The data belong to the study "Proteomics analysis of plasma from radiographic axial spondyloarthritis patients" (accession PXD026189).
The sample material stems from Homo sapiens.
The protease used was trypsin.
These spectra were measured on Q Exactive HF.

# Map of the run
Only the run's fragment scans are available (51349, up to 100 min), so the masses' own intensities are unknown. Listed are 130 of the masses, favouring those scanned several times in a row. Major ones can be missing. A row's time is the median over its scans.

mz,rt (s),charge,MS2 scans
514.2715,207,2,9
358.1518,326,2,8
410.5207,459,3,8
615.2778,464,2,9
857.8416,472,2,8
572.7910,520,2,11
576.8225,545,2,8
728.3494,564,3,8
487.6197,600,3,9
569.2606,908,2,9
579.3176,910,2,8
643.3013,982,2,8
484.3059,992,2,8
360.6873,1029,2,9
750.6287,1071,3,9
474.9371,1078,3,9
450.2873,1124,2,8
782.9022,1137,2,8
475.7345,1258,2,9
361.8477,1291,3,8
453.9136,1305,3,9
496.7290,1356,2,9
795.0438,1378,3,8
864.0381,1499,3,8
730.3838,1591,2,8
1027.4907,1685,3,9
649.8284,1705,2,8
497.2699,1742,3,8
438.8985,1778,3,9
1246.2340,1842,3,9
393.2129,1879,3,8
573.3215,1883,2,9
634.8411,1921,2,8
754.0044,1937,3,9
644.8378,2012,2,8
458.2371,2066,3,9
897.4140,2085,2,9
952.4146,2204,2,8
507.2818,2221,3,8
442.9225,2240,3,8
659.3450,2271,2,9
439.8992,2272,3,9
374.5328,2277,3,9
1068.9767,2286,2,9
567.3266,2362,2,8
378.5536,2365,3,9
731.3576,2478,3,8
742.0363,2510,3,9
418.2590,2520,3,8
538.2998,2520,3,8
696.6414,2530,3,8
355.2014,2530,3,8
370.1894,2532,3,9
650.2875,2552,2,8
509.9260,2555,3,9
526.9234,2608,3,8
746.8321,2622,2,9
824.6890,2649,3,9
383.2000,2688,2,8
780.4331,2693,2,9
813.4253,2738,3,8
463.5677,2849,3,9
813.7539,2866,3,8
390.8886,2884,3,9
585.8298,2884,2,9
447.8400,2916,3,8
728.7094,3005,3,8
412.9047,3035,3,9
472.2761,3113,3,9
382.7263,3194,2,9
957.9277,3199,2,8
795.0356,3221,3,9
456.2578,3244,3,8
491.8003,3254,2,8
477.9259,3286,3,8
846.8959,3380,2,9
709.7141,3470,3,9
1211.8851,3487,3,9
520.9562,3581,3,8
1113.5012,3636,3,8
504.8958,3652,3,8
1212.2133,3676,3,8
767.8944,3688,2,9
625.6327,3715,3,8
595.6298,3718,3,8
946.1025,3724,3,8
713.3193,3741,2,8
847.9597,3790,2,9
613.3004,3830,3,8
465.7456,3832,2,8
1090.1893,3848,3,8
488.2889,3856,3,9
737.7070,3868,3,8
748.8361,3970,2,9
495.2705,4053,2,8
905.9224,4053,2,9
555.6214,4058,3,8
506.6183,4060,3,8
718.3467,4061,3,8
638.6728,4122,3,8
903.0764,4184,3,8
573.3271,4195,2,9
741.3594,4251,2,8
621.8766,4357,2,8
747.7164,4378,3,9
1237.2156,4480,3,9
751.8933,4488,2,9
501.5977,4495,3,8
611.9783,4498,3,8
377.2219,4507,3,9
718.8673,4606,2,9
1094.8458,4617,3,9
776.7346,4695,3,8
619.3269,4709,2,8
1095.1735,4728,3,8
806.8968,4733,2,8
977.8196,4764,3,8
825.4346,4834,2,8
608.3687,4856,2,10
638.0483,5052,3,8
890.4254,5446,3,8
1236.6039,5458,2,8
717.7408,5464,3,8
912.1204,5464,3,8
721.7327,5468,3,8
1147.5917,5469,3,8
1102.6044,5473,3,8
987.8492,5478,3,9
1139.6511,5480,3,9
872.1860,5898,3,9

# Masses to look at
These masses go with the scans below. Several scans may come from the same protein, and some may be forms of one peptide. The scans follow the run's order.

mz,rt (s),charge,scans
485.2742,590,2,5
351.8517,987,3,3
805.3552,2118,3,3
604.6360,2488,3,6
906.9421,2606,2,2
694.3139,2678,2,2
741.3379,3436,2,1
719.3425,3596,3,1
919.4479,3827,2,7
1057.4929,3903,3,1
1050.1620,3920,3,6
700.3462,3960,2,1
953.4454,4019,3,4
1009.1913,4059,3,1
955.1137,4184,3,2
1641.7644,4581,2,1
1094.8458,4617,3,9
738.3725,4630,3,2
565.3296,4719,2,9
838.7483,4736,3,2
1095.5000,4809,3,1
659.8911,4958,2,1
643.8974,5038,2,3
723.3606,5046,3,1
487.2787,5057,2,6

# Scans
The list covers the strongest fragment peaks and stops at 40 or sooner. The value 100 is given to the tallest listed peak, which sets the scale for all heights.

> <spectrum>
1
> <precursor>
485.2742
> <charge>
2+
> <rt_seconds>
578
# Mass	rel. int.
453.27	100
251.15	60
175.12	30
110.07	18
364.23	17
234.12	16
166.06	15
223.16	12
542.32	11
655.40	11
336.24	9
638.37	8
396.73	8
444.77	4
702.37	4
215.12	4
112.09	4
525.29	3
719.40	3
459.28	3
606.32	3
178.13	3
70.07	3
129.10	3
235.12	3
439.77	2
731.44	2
Putative peptide: LHIM(+15.99)AGRR, confident, 99%
Source protein: Hemopexin (HPX, P02790)
Ion assignments: imm. H (110.07); imm. R-NH3 (112.09); y1 (175.12); a2 (223.16); b2 (251.15); a3 (336.24); b3 (364.23); precursor-CH4SO++ (453.27); y4 (459.28); y5-CH4SO (542.32); y5 (606.32); y6-CH4SO (655.40); y6-NH3 (702.37); y6 (719.40); b7-CH4SO (731.44)

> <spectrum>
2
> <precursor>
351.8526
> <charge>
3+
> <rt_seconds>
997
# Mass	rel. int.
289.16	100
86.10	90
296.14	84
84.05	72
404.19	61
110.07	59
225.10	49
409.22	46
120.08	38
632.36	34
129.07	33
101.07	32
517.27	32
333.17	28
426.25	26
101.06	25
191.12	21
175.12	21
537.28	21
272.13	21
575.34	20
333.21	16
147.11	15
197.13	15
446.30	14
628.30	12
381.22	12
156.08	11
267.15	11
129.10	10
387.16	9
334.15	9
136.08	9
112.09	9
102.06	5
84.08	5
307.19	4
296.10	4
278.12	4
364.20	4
Putative peptide: HSQAIVENR, probable, 95%
Source protein: Putative aspartate aminotransferase, cytoplasmic 2 (GOT1L1, Q8NHS2)
Ion assignments: imm. E-H2O (84.05); imm. L/I (86.10); imm. Q (101.07); imm. E (102.06); imm. H (110.07); imm. R-NH3 (112.09); y1 (175.12); b2 (225.10); y2-NH3 (272.13); y2 (289.16); y4 (517.27); b5 (537.28)

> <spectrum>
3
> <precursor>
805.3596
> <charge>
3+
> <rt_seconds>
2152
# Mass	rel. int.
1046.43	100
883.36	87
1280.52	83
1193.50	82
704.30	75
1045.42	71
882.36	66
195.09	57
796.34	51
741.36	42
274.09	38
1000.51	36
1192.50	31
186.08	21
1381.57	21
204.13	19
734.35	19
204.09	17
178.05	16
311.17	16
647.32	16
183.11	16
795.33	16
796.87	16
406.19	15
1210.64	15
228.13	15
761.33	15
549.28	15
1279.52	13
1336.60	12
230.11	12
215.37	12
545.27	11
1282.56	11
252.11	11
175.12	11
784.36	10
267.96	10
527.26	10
Putative peptide: GHGHRNGTGHGNSTHHGPEYM(+15.99)R selected as M+2, unlikely, 35%
Source protein: Hemopexin (HPX, P02790), if the peptide is right
Ion assignments: y1 (175.12); b2 (195.09); b3 (252.11); b5-H2O (527.26); b5 (545.27); y5-CH4SO (647.32); y13-NH3++ (761.33)

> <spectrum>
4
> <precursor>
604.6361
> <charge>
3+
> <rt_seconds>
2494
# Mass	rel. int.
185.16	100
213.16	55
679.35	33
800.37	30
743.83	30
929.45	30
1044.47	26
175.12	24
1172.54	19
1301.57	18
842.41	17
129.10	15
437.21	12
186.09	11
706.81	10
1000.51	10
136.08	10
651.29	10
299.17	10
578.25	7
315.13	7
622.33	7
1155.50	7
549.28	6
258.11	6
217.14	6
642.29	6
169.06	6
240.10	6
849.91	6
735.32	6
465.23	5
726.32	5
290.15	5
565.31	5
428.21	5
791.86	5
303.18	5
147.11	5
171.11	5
Putative peptide: IVLGQEQDSYGGKFDR, confident, 99%
Source protein: Serum amyloid P-component (APCS, P02743)
Ion assignments: imm. Y (136.08); internal LG (171.11); y1 (175.12); a2 (185.16); internal GQ (186.09); b2 (213.16); internal QE-H2O (240.10); internal QE (258.11); y2 (290.15); internal LGQ (299.17); internal GQE (315.13); internal LGQE (428.21); y3 (437.21); y8++ (465.23); y4 (565.31); y10-NH3++ (578.25); y5 (622.33); y11-H2O++ (642.29); y11++ (651.29); y6 (679.35); y12-NH3++ (706.81); y13-NH3++ (735.32); y13++ (743.83); y14-NH3++ (791.86); y14++ (800.37); y7 (842.41); y15++ (849.91); y8 (929.45); y9 (1044.47); y10-NH3 (1155.50); y10 (1172.54); y11 (1301.57)

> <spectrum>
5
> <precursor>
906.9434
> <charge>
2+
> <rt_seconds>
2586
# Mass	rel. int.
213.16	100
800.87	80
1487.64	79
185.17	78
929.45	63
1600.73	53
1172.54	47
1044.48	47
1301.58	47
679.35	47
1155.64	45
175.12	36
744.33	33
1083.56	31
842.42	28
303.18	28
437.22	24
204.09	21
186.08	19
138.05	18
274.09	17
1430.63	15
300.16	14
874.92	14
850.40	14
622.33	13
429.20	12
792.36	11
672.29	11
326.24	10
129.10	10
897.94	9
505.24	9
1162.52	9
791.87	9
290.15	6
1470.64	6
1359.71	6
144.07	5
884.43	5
Relative to scan 4, this peptide measures about 0.99 Da heavier. Shared peaks include scan 4's y3, y5, y6, y7, y8, y9, y10 and y11. Shifted by that mass, divided by the ion's charge: scan 4's y13++ to 744.33, y14++ to 800.87, y15++ to 850.40.
Putative peptide: IVLGQ(+0.98)EQDSYGGKFDR, confident, 99%
Source protein: Serum amyloid P-component (APCS, P02743)
Ion assignments: y1 (175.12); a2 (185.17); b2 (213.16); y2 (290.15); internal LGQ(+0.98) (300.16); b3 (326.24); internal LGQ(+0.98)E (429.20); y3 (437.22); y5 (622.33); y6 (679.35); y13++ (744.33); y14-H2O++ (791.87); y14-H2O++ isotope (792.36); y14++ (800.87); y7 (842.42); y15++ (850.40); b8 (884.43); precursor-H2O++ (897.94); y8 (929.45); y9 (1044.48); y10 (1172.54); y11 (1301.58); y12 (1430.63); y13 (1487.64); y14 (1600.73)

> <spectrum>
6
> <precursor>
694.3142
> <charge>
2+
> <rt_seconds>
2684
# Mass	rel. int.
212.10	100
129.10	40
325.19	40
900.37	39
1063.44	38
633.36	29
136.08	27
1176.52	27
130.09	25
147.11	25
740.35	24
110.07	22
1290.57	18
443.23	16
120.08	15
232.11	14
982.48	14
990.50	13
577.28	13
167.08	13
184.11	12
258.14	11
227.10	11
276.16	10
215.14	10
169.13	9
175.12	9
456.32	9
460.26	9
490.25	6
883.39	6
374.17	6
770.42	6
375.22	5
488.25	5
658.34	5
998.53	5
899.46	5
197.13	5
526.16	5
Putative peptide: PNLYC(+57.02)YSDVEK, confident, 99%
Source protein: Hemopexin (HPX, P02790)
Ion assignments: y1-H2O (129.10); y1-NH3 (130.09); imm. Y (136.08); y1 (147.11); a2 (184.11); b2 (212.10); y2-H2O (258.14); y2 (276.16); b3 (325.19); y3 (375.22); a4 (460.26); b4 (488.25); y4 (490.25); internal C(+57.02)YSD (526.16); y5 (577.28); y6 (740.35); y7 (900.37); y8 (1063.44); y9 (1176.52); y10 (1290.57)

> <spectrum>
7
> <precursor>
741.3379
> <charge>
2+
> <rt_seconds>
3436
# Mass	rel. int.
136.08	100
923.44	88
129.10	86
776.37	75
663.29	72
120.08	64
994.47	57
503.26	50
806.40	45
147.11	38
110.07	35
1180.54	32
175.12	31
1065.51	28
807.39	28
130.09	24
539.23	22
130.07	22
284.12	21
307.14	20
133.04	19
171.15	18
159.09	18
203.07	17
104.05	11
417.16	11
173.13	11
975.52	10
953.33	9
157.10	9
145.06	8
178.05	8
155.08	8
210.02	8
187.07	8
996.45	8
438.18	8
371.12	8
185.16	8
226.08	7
Putative peptide: DSVDAAFIC(+57.02)PGSSR, confident, 99%
Source protein: Hemopexin (HPX, P02790)
Ion assignments: imm. F (120.08); imm. C(cam) (133.04); internal GS (145.06); internal PG (155.08); y1 (175.12); internal DA (187.07); b2 (203.07); b3-H2O (284.12); b4 (417.16); y5 (503.26); y6 (663.29); y7 (776.37); y8 (923.44); y9 (994.47); y10 (1065.51); y11 (1180.54)

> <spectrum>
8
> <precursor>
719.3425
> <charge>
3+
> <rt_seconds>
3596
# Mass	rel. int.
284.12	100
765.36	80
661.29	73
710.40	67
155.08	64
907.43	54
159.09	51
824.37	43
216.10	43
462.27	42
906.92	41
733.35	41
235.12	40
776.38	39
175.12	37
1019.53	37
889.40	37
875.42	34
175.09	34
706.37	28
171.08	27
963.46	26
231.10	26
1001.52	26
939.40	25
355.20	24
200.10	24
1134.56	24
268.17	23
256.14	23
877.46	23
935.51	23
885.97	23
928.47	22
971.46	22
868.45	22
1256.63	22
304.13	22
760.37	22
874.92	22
Putative peptide: TELPWPHEKVDGALC(+57.02)M(+15.99)EK, likely, 80%
Source protein: Hemopexin (HPX, P02790), if the peptide is right
Ion assignments: imm. W (159.09); b2 (231.10); y7-CH4SO (760.37); y13++ (765.36); y7 (824.37); y15-CH4SO++ (874.92); y15-CH4SO++ isotope (875.42); y15++ (906.92); y8 (939.40); y16++ (963.46)

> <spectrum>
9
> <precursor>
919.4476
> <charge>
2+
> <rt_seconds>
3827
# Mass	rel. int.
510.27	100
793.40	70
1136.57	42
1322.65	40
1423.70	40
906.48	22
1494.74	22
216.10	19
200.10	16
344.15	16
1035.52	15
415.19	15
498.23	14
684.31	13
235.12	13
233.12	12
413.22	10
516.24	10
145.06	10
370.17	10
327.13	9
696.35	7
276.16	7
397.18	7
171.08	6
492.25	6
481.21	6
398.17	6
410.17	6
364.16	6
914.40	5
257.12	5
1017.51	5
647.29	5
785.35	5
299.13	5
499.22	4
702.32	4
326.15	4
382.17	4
Putative peptide: SGAQATWTELPWPHEK, confident, 99%
Source protein: Hemopexin (HPX, P02790)
Ion assignments: b2 (145.06); internal AQ (200.10); b3 (216.10); internal PH (235.12); internal GAQ (257.12); y2 (276.16); b4-H2O (326.15); b4-NH3 (327.13); b4 (344.15); internal PHE (364.16); b5-H2O (397.18); b5-NH3 (398.17); y3 (413.22); b5 (415.19); y4-H2O (492.25); b6-H2O (498.23); y4 (510.27); b6 (516.24); internal PWPHE (647.29); b7-H2O (684.31); y5 (696.35); b7 (702.32); b8-H2O (785.35); y6 (793.40); y7 (906.48); b9-H2O (914.40); y8-H2O (1017.51); y8 (1035.52); y9 (1136.57); y10 (1322.65); y11 (1423.70); y12 (1494.74)

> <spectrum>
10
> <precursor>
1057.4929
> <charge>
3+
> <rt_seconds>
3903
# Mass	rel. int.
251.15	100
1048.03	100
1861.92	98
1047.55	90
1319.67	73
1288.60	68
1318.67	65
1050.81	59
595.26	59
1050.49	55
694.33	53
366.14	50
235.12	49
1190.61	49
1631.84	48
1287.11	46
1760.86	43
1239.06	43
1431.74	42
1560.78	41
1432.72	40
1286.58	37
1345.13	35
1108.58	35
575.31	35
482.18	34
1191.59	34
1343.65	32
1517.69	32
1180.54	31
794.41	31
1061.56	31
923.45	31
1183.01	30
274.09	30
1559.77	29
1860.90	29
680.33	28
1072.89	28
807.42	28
Putative peptide: C(+57.02)SPHLVLSALTSDNHGATYAFSGTHYWR plus a sodium ion in place of a proton (+21.982 Da), site not determined, possible, 40%
Source protein: Hemopexin (HPX, P02790), if the peptide is right
Ion assignments: b4 (482.18); b5 (595.26); b6 (694.33); b7 (807.42); b20-H2O++ (1050.49); y22++ (1239.06); y23++ (1288.60); y24++ (1345.13); b14 (1517.69)

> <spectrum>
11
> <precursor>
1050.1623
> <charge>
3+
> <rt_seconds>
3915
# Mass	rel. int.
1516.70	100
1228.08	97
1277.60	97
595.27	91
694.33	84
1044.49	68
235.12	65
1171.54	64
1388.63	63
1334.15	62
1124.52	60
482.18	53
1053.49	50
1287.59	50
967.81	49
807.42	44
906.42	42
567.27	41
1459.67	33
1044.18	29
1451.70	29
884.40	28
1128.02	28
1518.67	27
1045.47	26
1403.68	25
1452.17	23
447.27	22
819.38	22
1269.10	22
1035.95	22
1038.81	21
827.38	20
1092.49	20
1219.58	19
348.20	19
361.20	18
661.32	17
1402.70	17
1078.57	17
Putative peptide: C(+57.02)SPHLVLSALTSDNHGATYAFSGTHYWR, confident, 99%
Source protein: Hemopexin (HPX, P02790)
Ion assignments: internal PH (235.12); internal PHL (348.20); y2 (361.20); internal PHLV (447.27); b4 (482.18); a5 (567.27); b5 (595.27); y4 (661.32); b6 (694.33); b7 (807.42); y6 (819.38); y14++ (827.38); y15++ (884.40); y7 (906.42); y26+++ (967.81); y18++ (1035.95); precursor-NH3+++ (1044.49); y8 (1053.49); b10 (1078.57); y19++ (1092.49); y9 (1124.52); y20++ (1128.02); y21++ (1171.54); y22++ (1228.08); y23-NH3++ (1269.10); y23++ (1277.60); y10 (1287.59); y24++ (1334.15); y11 (1388.63); y12 (1459.67); y13 (1516.70)

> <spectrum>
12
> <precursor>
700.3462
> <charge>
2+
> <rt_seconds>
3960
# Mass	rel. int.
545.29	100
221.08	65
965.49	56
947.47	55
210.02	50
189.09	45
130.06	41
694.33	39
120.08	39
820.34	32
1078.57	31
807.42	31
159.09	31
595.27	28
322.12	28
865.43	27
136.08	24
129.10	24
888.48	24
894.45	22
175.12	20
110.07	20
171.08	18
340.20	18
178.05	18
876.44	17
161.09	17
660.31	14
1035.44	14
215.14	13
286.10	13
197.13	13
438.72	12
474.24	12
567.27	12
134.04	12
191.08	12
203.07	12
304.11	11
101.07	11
Against scan 11, the neutral mass is about 1748.79 Da lighter. Recurring here: scan 11's b5, b6, b7 and b10.
Putative peptide: C(+57.02)SPHLVLSALTSD, confident, 99%
Source protein: Hemopexin (HPX, P02790)
Ion assignments: imm. H (110.07); y1 (134.04); internal TS-CO (161.09); internal TS-H2O (171.08); internal TS (189.09); internal LT-H2O (197.13); y2-H2O (203.07); internal LT (215.14); y2 (221.08); y3-H2O (304.11); y3 (322.12); b8-H2O++ (438.72); b9-H2O++ (474.24); a5 (567.27); b5 (595.27); b6 (694.33); b7 (807.42); b8-H2O (876.44); b8 (894.45); b9-H2O (947.47); b9 (965.49); b10 (1078.57)

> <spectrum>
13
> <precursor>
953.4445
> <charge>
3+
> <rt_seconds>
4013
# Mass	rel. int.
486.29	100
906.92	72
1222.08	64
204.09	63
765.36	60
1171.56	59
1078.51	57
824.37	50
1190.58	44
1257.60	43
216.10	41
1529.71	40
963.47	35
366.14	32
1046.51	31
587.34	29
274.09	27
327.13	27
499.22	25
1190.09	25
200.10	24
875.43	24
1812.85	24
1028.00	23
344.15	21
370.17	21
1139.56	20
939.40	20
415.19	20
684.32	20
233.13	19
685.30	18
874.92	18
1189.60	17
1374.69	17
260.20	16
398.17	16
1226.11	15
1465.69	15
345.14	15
Putative peptide: SGAQ(+0.98)ATWTELPWPHEKVDGALC(+57.02)M(+15.99)EK, possible, 60%; SGAQATWTELPWPHEKVDGALC(+57.02)M(+15.99)EK selected as M+1, unlikely, 35%
Source protein: Hemopexin (HPX, P02790)
Ion assignments for the leading candidate: b3 (216.10); b4-H2O (327.13); b4 (345.14); b5-H2O (398.17); b6-H2O (499.22); b7-H2O (685.30); y13++ (765.36); y7 (824.37); y15-CH4SO++ (874.92); y15-CH4SO++ isotope (875.43); y15++ (906.92); y8 (939.40); y16++ (963.47); y17++ (1028.00); y18-CH4SO++ (1046.51); y18++ (1078.51); y19-CH4SO++ (1139.56); y19++ (1171.56); y20-CH4SO++ (1190.09); y20-CH4SO++ isotope (1190.58); y20++ (1222.08); y21++ (1257.60); y13 (1529.71); y15 (1812.85)

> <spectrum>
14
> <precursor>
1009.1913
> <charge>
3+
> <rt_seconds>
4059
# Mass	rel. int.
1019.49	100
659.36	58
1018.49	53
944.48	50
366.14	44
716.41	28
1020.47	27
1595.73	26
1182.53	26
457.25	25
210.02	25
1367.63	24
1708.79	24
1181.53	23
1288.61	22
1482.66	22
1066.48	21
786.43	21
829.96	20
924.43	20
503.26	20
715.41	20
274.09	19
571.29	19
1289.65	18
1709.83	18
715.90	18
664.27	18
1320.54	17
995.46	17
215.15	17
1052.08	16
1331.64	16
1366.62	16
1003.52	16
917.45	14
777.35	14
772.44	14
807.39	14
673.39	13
Putative peptide: unidentified

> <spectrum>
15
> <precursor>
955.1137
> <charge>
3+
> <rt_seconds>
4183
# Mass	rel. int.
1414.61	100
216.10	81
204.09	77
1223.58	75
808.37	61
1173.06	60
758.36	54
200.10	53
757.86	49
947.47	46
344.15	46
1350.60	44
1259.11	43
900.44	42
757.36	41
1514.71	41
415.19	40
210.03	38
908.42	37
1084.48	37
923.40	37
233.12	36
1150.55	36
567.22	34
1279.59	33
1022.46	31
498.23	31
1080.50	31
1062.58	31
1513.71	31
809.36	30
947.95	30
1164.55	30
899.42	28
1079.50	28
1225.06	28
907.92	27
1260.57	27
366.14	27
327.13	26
Putative peptide: SGAQATWTELPWPHEKVDGALC(+57.02)MEK and a sodium ion in place of a proton (+21.982 Da), position not fixed by the fragments, possible, 40%
Source protein: Hemopexin (HPX, P02790), if the peptide is right
Ion assignments: b3 (216.10); b4-NH3 (327.13); b4 (344.15); b5 (415.19); b6-H2O (498.23); y4 (567.22); y13++ (757.36); y13++ isotope (757.86); y13++ 2nd isotope (758.36); y7 (808.37); y8 (923.40); y9 (1022.46); y10 (1150.55); b11 (1164.55); y20++ (1225.06); y21++ (1260.57); y11 (1279.59); b12 (1350.60); y13 (1513.71); y13 isotope (1514.71)

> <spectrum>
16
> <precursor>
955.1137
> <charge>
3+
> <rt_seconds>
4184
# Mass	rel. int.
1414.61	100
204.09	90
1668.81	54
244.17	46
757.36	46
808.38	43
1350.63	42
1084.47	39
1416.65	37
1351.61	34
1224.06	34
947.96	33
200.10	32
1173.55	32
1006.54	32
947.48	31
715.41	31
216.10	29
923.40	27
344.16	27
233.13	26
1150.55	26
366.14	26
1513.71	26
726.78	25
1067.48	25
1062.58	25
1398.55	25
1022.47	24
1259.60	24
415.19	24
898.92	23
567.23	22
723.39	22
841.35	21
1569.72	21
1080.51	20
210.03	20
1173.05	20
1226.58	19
Putative peptide: SGAQATWTELPWPHEKVDGALC(+57.02)MEK + a sodium ion in place of a proton (+21.982 Da) (site open), possible, 40%
Source protein: Hemopexin (HPX, P02790), if the peptide is right
Ion assignments: b3 (216.10); b4 (344.16); b5 (415.19); y4 (567.23); y13++ (757.36); y7 (808.38); y15++ (898.92); y8 (923.40); y9 (1022.47); b10 (1067.48); y10 (1150.55); b12 (1350.63); y23-NH3++ (1351.61); y12 (1416.65); y13 (1513.71)

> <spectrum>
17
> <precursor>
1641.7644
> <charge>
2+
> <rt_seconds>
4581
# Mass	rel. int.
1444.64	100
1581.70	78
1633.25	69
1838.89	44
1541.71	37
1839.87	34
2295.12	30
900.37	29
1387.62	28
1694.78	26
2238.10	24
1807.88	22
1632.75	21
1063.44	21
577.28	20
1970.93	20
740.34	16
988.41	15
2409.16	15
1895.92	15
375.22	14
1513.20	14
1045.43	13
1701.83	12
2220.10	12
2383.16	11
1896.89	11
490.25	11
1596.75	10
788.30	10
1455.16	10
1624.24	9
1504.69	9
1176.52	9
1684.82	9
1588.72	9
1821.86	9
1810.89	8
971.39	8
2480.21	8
Against scan 6, this peptide measures about 1894.90 Da heavier. The peaks in common include that scan's y3, y4, y5, y6, y7, y8 and y9. Moved by the same mass: scan 6's b3 to 2220.10 (b22 here), b4 to 2383.16 (b23 here).
Putative peptide: SLGPNSC(+57.02)SANGPGLYLIHGPNLYC(+57.02)YSDVEK, confident, 99%
Source protein: Hemopexin (HPX, P02790)
Ion assignments: y3 (375.22); y4 (490.25); y5 (577.28); y6 (740.34); y7 (900.37); b10-NH3 (971.39); b10 (988.41); b11 (1045.43); y8 (1063.44); y9 (1176.52); y11 (1387.62); y12 (1444.64); y27-NH3++ (1504.69); y27++ (1513.20); y28++ (1541.71); y13 (1581.70); b16 (1588.72); precursor-H2O++ (1632.75); precursor-NH3++ (1633.25); b17-NH3 (1684.82); y14 (1694.78); b17 (1701.83); y15 (1807.88); a18 (1810.89); b18-NH3 (1821.86); b18 (1838.89); b19 (1895.92); y16 (1970.93); b22 (2220.10); y19 (2238.10); y20 (2295.12); b23 (2383.16); y21 (2409.16); y22 (2480.21)

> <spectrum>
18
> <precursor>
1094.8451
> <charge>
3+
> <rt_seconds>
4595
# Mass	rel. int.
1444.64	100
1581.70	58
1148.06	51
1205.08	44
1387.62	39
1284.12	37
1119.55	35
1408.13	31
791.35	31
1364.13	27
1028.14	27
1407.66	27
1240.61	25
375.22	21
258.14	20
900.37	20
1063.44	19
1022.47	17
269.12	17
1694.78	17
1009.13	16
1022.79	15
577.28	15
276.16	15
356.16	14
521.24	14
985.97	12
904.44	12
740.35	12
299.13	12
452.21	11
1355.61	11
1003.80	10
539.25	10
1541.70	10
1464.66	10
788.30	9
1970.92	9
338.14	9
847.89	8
The same neutral mass as scan 17, at another charge and at about the same time. The peaks in common include that scan's y7, y8, y11, y12, y13, y14, y16 and y28++.
Putative peptide: SLGPNSC(+57.02)SANGPGLYLIHGPNLYC(+57.02)YSDVEK, confident, 99%
Source protein: Hemopexin (HPX, P02790)
Ion assignments: b3 (258.14); internal GPN (269.12); y2 (276.16); internal PNS (299.13); internal GPNS (356.16); y3 (375.22); b5-NH3 (452.21); b6-NH3 (539.25); y5 (577.28); y6 (740.35); y13++ (791.35); y14++ (847.89); y7 (900.37); y15++ (904.44); y16++ (985.97); y27+++ (1009.13); y28+++ (1028.14); y8 (1063.44); y19++ (1119.55); y20++ (1148.06); y21++ (1205.08); y22++ (1240.61); y23++ (1284.12); y24-NH3++ (1355.61); y24++ (1364.13); y11 (1387.62); y25++ (1407.66); y12 (1444.64); y26++ (1464.66); y28++ (1541.70); y13 (1581.70); y14 (1694.78); y16 (1970.92)

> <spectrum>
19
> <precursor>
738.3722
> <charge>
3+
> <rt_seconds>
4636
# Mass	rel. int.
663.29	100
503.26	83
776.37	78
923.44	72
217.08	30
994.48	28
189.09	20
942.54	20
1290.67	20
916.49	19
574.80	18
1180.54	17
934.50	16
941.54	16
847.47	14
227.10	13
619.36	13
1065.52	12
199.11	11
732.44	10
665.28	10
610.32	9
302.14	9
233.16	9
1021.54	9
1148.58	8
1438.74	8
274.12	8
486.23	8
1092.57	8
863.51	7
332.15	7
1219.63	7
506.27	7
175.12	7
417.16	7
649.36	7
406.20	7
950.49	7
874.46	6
Compared with scan 7, this peptide measures about 731.43 Da heavier. The peaks in common include that scan's y1, y5, y6, y7, y8, y9, y10 and y11. Shifted by that mass: scan 7's b2 to 934.50 (b9 here).
Putative peptide: TPHGIILDSVDAAFIC(+57.02)PGSSR, confident, 99%
Source protein: Hemopexin (HPX, P02790)
Ion assignments: y1 (175.12); b2 (199.11); internal IC(+57.02) (274.12); internal DSV (302.14); y6++ (332.15); y4 (406.20); internal DSVD (417.16); y5-NH3 (486.23); y5 (503.26); b5 (506.27); b11++ (574.80); b12++ (610.32); b6 (619.36); y6 (663.29); b7 (732.44); y7 (776.37); b8 (847.47); b9-H2O (916.49); y8 (923.44); b9 (934.50); y9 (994.48); y10 (1065.52); y11 (1180.54); b12 (1219.63); b13 (1290.67)

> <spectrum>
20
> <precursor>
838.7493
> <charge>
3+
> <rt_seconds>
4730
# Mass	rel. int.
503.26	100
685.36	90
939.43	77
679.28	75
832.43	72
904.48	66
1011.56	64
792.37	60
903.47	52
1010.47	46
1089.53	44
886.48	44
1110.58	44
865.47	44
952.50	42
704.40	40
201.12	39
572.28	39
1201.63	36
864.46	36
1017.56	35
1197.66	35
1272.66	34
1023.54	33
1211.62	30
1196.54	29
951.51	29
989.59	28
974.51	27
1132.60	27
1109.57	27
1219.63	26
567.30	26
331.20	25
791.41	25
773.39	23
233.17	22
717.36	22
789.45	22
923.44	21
Putative peptide: EVGTPHGIILDSVDAAFIC(+57.02)P(+15.99)GSSR, unlikely, 35%
Source protein: Hemopexin (HPX, P02790), if the peptide is right
Ion assignments: a2 (201.12); y6 (679.28); b14++ (717.36); b8-H2O (773.39); b8 (791.41); y7 (792.37); b9-H2O (886.48); b9 (904.48); y8 (939.43); y9 (1010.47); b10 (1017.56); b11 (1132.60); y11 (1196.54); b12-H2O (1201.63); b12 (1219.63)

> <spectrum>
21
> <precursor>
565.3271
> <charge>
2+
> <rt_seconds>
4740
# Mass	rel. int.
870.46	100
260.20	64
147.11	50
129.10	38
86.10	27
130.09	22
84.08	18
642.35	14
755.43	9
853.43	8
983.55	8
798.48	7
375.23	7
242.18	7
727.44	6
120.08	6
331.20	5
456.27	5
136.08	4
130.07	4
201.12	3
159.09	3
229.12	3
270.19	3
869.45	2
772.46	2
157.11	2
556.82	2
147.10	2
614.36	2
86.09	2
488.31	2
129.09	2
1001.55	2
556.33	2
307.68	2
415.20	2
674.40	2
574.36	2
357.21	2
Putative peptide: RLWWLDLK, confident, 99%
Source protein: Hemopexin (HPX, P02790)
Ion assignments: imm. L/I (86.10); y1-H2O (129.10); y1-NH3 (130.09); y1 (147.11); imm. W (159.09); internal LD-CO (201.12); internal LD (229.12); y2-H2O (242.18); y2 (260.20); b2 (270.19); y3-H2O (357.21); y3 (375.23); internal WLD (415.20); b3 (456.27); y4 (488.31); precursor-H2O++ (556.33); precursor-NH3++ (556.82); a4 (614.36); b4 (642.35); a5 (727.44); b5 (755.43); b6-NH3 (853.43); b6 (870.46); b7 (983.55)

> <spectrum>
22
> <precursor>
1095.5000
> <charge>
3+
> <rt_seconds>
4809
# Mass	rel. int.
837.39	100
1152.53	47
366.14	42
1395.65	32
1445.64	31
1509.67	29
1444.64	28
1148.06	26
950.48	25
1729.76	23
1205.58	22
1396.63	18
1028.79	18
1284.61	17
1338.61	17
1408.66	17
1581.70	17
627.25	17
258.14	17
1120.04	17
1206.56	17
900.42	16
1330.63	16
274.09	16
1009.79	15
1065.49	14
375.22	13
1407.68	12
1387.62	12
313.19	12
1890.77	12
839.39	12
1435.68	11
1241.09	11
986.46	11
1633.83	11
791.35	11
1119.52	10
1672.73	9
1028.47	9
Compared with scan 17, the neutral mass is about 1.96 Da heavier. The peaks in common include that scan's y3, y11, y12 and y13.
Putative peptide: SLGPN(+0.98)SC(+57.02)SAN(+0.98)GPGLYLIHGPNLYC(+57.02)YSDVEK, likely, 70%; SLGPNSC(+57.02)SAN(+0.98)GPGLYLIHGPNLYC(+57.02)YSDVEK selected as M+1, unlikely, 10%
Source protein: Hemopexin (HPX, P02790)
Ion assignments for the leading candidate: b3 (258.14); y3 (375.22); y13++ (791.35); y14-NH3++ (839.39); y27+++ (1009.79); y28+++ (1028.79); y20++ (1148.06); y21++ (1205.58); y22++ (1241.09); y23++ (1284.61); y11 (1387.62); y12 (1444.64); y12 isotope (1445.64); y13 (1581.70)

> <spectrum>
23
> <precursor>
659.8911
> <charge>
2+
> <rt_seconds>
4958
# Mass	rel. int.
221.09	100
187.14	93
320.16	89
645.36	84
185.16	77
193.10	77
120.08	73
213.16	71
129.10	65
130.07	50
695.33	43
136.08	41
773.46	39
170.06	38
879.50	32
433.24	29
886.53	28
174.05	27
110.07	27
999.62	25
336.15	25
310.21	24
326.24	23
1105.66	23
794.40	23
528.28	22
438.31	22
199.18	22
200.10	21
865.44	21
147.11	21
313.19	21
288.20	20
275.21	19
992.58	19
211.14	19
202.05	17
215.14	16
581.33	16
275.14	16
Putative peptide: GYVIIKPLVW(+31.99)V, probable, 90%
Source protein: Serum amyloid P-component (APCS, P02743)
Ion assignments: imm. Y (136.08); a2 (193.10); b2 (221.09); internal PLV (310.21); b3 (320.16); internal VII (326.24); y2 (336.15); b4 (433.24); internal KPLV (438.31); internal PLVW(+31.99) (528.28); y5 (645.36); y6 (773.46); y7 (886.53); y8 (999.62)

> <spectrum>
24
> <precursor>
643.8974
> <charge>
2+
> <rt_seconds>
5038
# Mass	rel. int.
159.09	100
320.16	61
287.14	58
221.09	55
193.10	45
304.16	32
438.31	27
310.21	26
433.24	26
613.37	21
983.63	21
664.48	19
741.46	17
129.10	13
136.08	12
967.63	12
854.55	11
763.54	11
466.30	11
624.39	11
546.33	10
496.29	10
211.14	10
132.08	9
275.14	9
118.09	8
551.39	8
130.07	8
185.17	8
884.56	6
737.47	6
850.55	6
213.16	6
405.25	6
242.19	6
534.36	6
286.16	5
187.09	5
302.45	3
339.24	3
Compared with scan 23, this peptide measures about 31.99 Da lighter. The peaks in common include that scan's b2, b3 and b4. Shifted by that mass: that scan's y2 to 304.16, y5 to 613.37, y6 to 741.46, y7 to 854.55, y8 to 967.63.
Putative peptide: GYVIIKPLVWV, confident, 99%
Source protein: Serum amyloid P-component (APCS, P02743)
Ion assignments: y1 (118.09); imm. Y (136.08); imm. W (159.09); internal VI-CO (185.17); a2 (193.10); internal PL (211.14); internal VI (213.16); b2 (221.09); internal IK (242.19); y2-H2O (286.16); y2 (304.16); internal PLV (310.21); b3 (320.16); internal IKP (339.24); a4 (405.25); b4 (433.24); internal KPLV (438.31); internal PLVW (496.29); b5 (546.33); y5 (613.37); y6 (741.46); y7 (854.55); b8 (884.56); y8 (967.63); b9 (983.63)

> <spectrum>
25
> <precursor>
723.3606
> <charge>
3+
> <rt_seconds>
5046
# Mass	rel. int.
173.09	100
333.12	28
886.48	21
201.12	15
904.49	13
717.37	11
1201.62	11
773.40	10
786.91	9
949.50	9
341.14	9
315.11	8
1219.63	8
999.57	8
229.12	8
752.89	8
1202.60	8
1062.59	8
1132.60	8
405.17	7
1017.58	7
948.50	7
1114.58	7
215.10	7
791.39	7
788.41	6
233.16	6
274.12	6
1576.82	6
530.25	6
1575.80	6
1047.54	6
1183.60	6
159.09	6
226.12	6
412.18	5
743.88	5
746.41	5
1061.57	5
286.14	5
Putative peptide: EVGTPHGIILDSVDAAFIC(+57.02)PG, confident, 99%
Source protein: Hemopexin (HPX, P02790)
Ion assignments: y2 (173.09); a2 (201.12); internal VD (215.10); b2 (229.12); internal IC(+57.02) (274.12); b3 (286.14); y3-H2O (315.11); y3 (333.12); internal DAAF (405.17); b14++ (717.37); b15-H2O++ (743.88); b15++ (752.89); b8-H2O (773.40); b16++ (788.41); b9-H2O (886.48); b9 (904.49); b10-H2O (999.57); b10 (1017.58); b11-H2O (1114.58); b11 (1132.60); b12-H2O (1201.62); b12 (1219.63); b16 (1575.80)

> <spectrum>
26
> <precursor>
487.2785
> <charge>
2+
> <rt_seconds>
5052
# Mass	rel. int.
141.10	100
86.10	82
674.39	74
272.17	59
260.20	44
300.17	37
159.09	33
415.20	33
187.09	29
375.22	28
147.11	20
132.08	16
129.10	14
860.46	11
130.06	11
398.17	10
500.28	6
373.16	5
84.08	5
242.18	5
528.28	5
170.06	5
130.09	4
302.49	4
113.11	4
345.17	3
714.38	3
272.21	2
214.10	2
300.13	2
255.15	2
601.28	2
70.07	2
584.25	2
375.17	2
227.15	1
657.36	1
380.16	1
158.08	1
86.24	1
Compared with scan 21, this peptide measures about 156.10 Da lighter. The peaks in common include that scan's y1, y2 and y3. Moved by the same mass: that scan's b3 to 300.17 (b2 here).
Putative peptide: LWWLDLK, confident, 99%
Source protein: Hemopexin (HPX, P02790)
Ion assignments: imm. K-NH3 (84.08); imm. L/I (86.10); y1-H2O (129.10); y1-NH3 (130.09); y1 (147.11); imm. W (159.09); y2-H2O (242.18); y2 (260.20); a2 (272.17); b2 (300.17); internal WW-CO (345.17); internal WW (373.16); y3 (375.22); internal WLD (415.20); internal WLDL (528.28); internal WWLD (601.28); y5-NH3 (657.36); y5 (674.39); y6 (860.46)

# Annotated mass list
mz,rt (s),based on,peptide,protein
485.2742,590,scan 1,LHIM(+15.99)AGRR,HPX
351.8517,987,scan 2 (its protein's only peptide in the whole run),HSQAIVENR,GOT1L1 (rests on one peptide)
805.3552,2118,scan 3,GHGHRNGTGHGNSTHHGPEYM(+15.99)R selected as M+2 (only a guess),"HPX, if the peptide is right"
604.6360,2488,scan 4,IVLGQEQDSYGGKFDR,APCS
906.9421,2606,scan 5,IVLGQ(+0.98)EQDSYGGKFDR,APCS
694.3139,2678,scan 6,PNLYC(+57.02)YSDVEK,HPX
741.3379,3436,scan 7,DSVDAAFIC(+57.02)PGSSR,HPX
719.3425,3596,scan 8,TELPWPHEKVDGALC(+57.02)M(+15.99)EK (uncertain),"HPX, if the peptide is right"
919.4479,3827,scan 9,SGAQATWTELPWPHEK,HPX
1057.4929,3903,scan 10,C(+57.02)SPHLVLSALTSDNHGATYAFSGTHYWR with a sodium ion in place of a proton (+21.982 Da) (unlocalised) (only a guess),"HPX, if the peptide is right"
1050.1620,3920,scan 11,C(+57.02)SPHLVLSALTSDNHGATYAFSGTHYWR,HPX
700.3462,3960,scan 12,C(+57.02)SPHLVLSALTSD,HPX
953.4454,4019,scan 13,SGAQ(+0.98)ATWTELPWPHEKVDGALC(+57.02)M(+15.99)EK (uncertain),HPX
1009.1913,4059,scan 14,unknown,-
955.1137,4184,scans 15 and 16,SGAQATWTELPWPHEKVDGALC(+57.02)MEK with a sodium ion in place of a proton (+21.982 Da); the site is not settled (only a guess),"HPX, if the peptide is right"
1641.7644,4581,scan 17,SLGPNSC(+57.02)SANGPGLYLIHGPNLYC(+57.02)YSDVEK,HPX
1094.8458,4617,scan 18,SLGPNSC(+57.02)SANGPGLYLIHGPNLYC(+57.02)YSDVEK,HPX
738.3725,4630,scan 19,TPHGIILDSVDAAFIC(+57.02)PGSSR,HPX
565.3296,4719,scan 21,RLWWLDLK,HPX
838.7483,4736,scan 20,EVGTPHGIILDSVDAAFIC(+57.02)P(+15.99)GSSR (only a guess),"HPX, if the peptide is right"
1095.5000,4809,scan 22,SLGPN(+0.98)SC(+57.02)SAN(+0.98)GPGLYLIHGPNLYC(+57.02)YSDVEK (uncertain),HPX
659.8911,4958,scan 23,GYVIIKPLVW(+31.99)V,APCS
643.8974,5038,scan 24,GYVIIKPLVWV,APCS
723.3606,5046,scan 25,EVGTPHGIILDSVDAAFIC(+57.02)PG,HPX
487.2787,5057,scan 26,LWWLDLK,HPX

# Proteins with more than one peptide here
- Scans 1, 6, 7, 9, 11, 12, 13, 17, 18, 19, 21, 22, 25 and 26: 12 peptides of Hemopexin (HPX, P02790). These scans cover residues 257-284 and 348-441 of its 462 residues. Scans 3, 8, 10, 15, 16 and 20 may belong here too.
- Scans 4, 5, 23 and 24: 2 peptides of Serum amyloid P-component (APCS, P02743). These scans cover residues 150-165 and 213-223 of its 223 residues.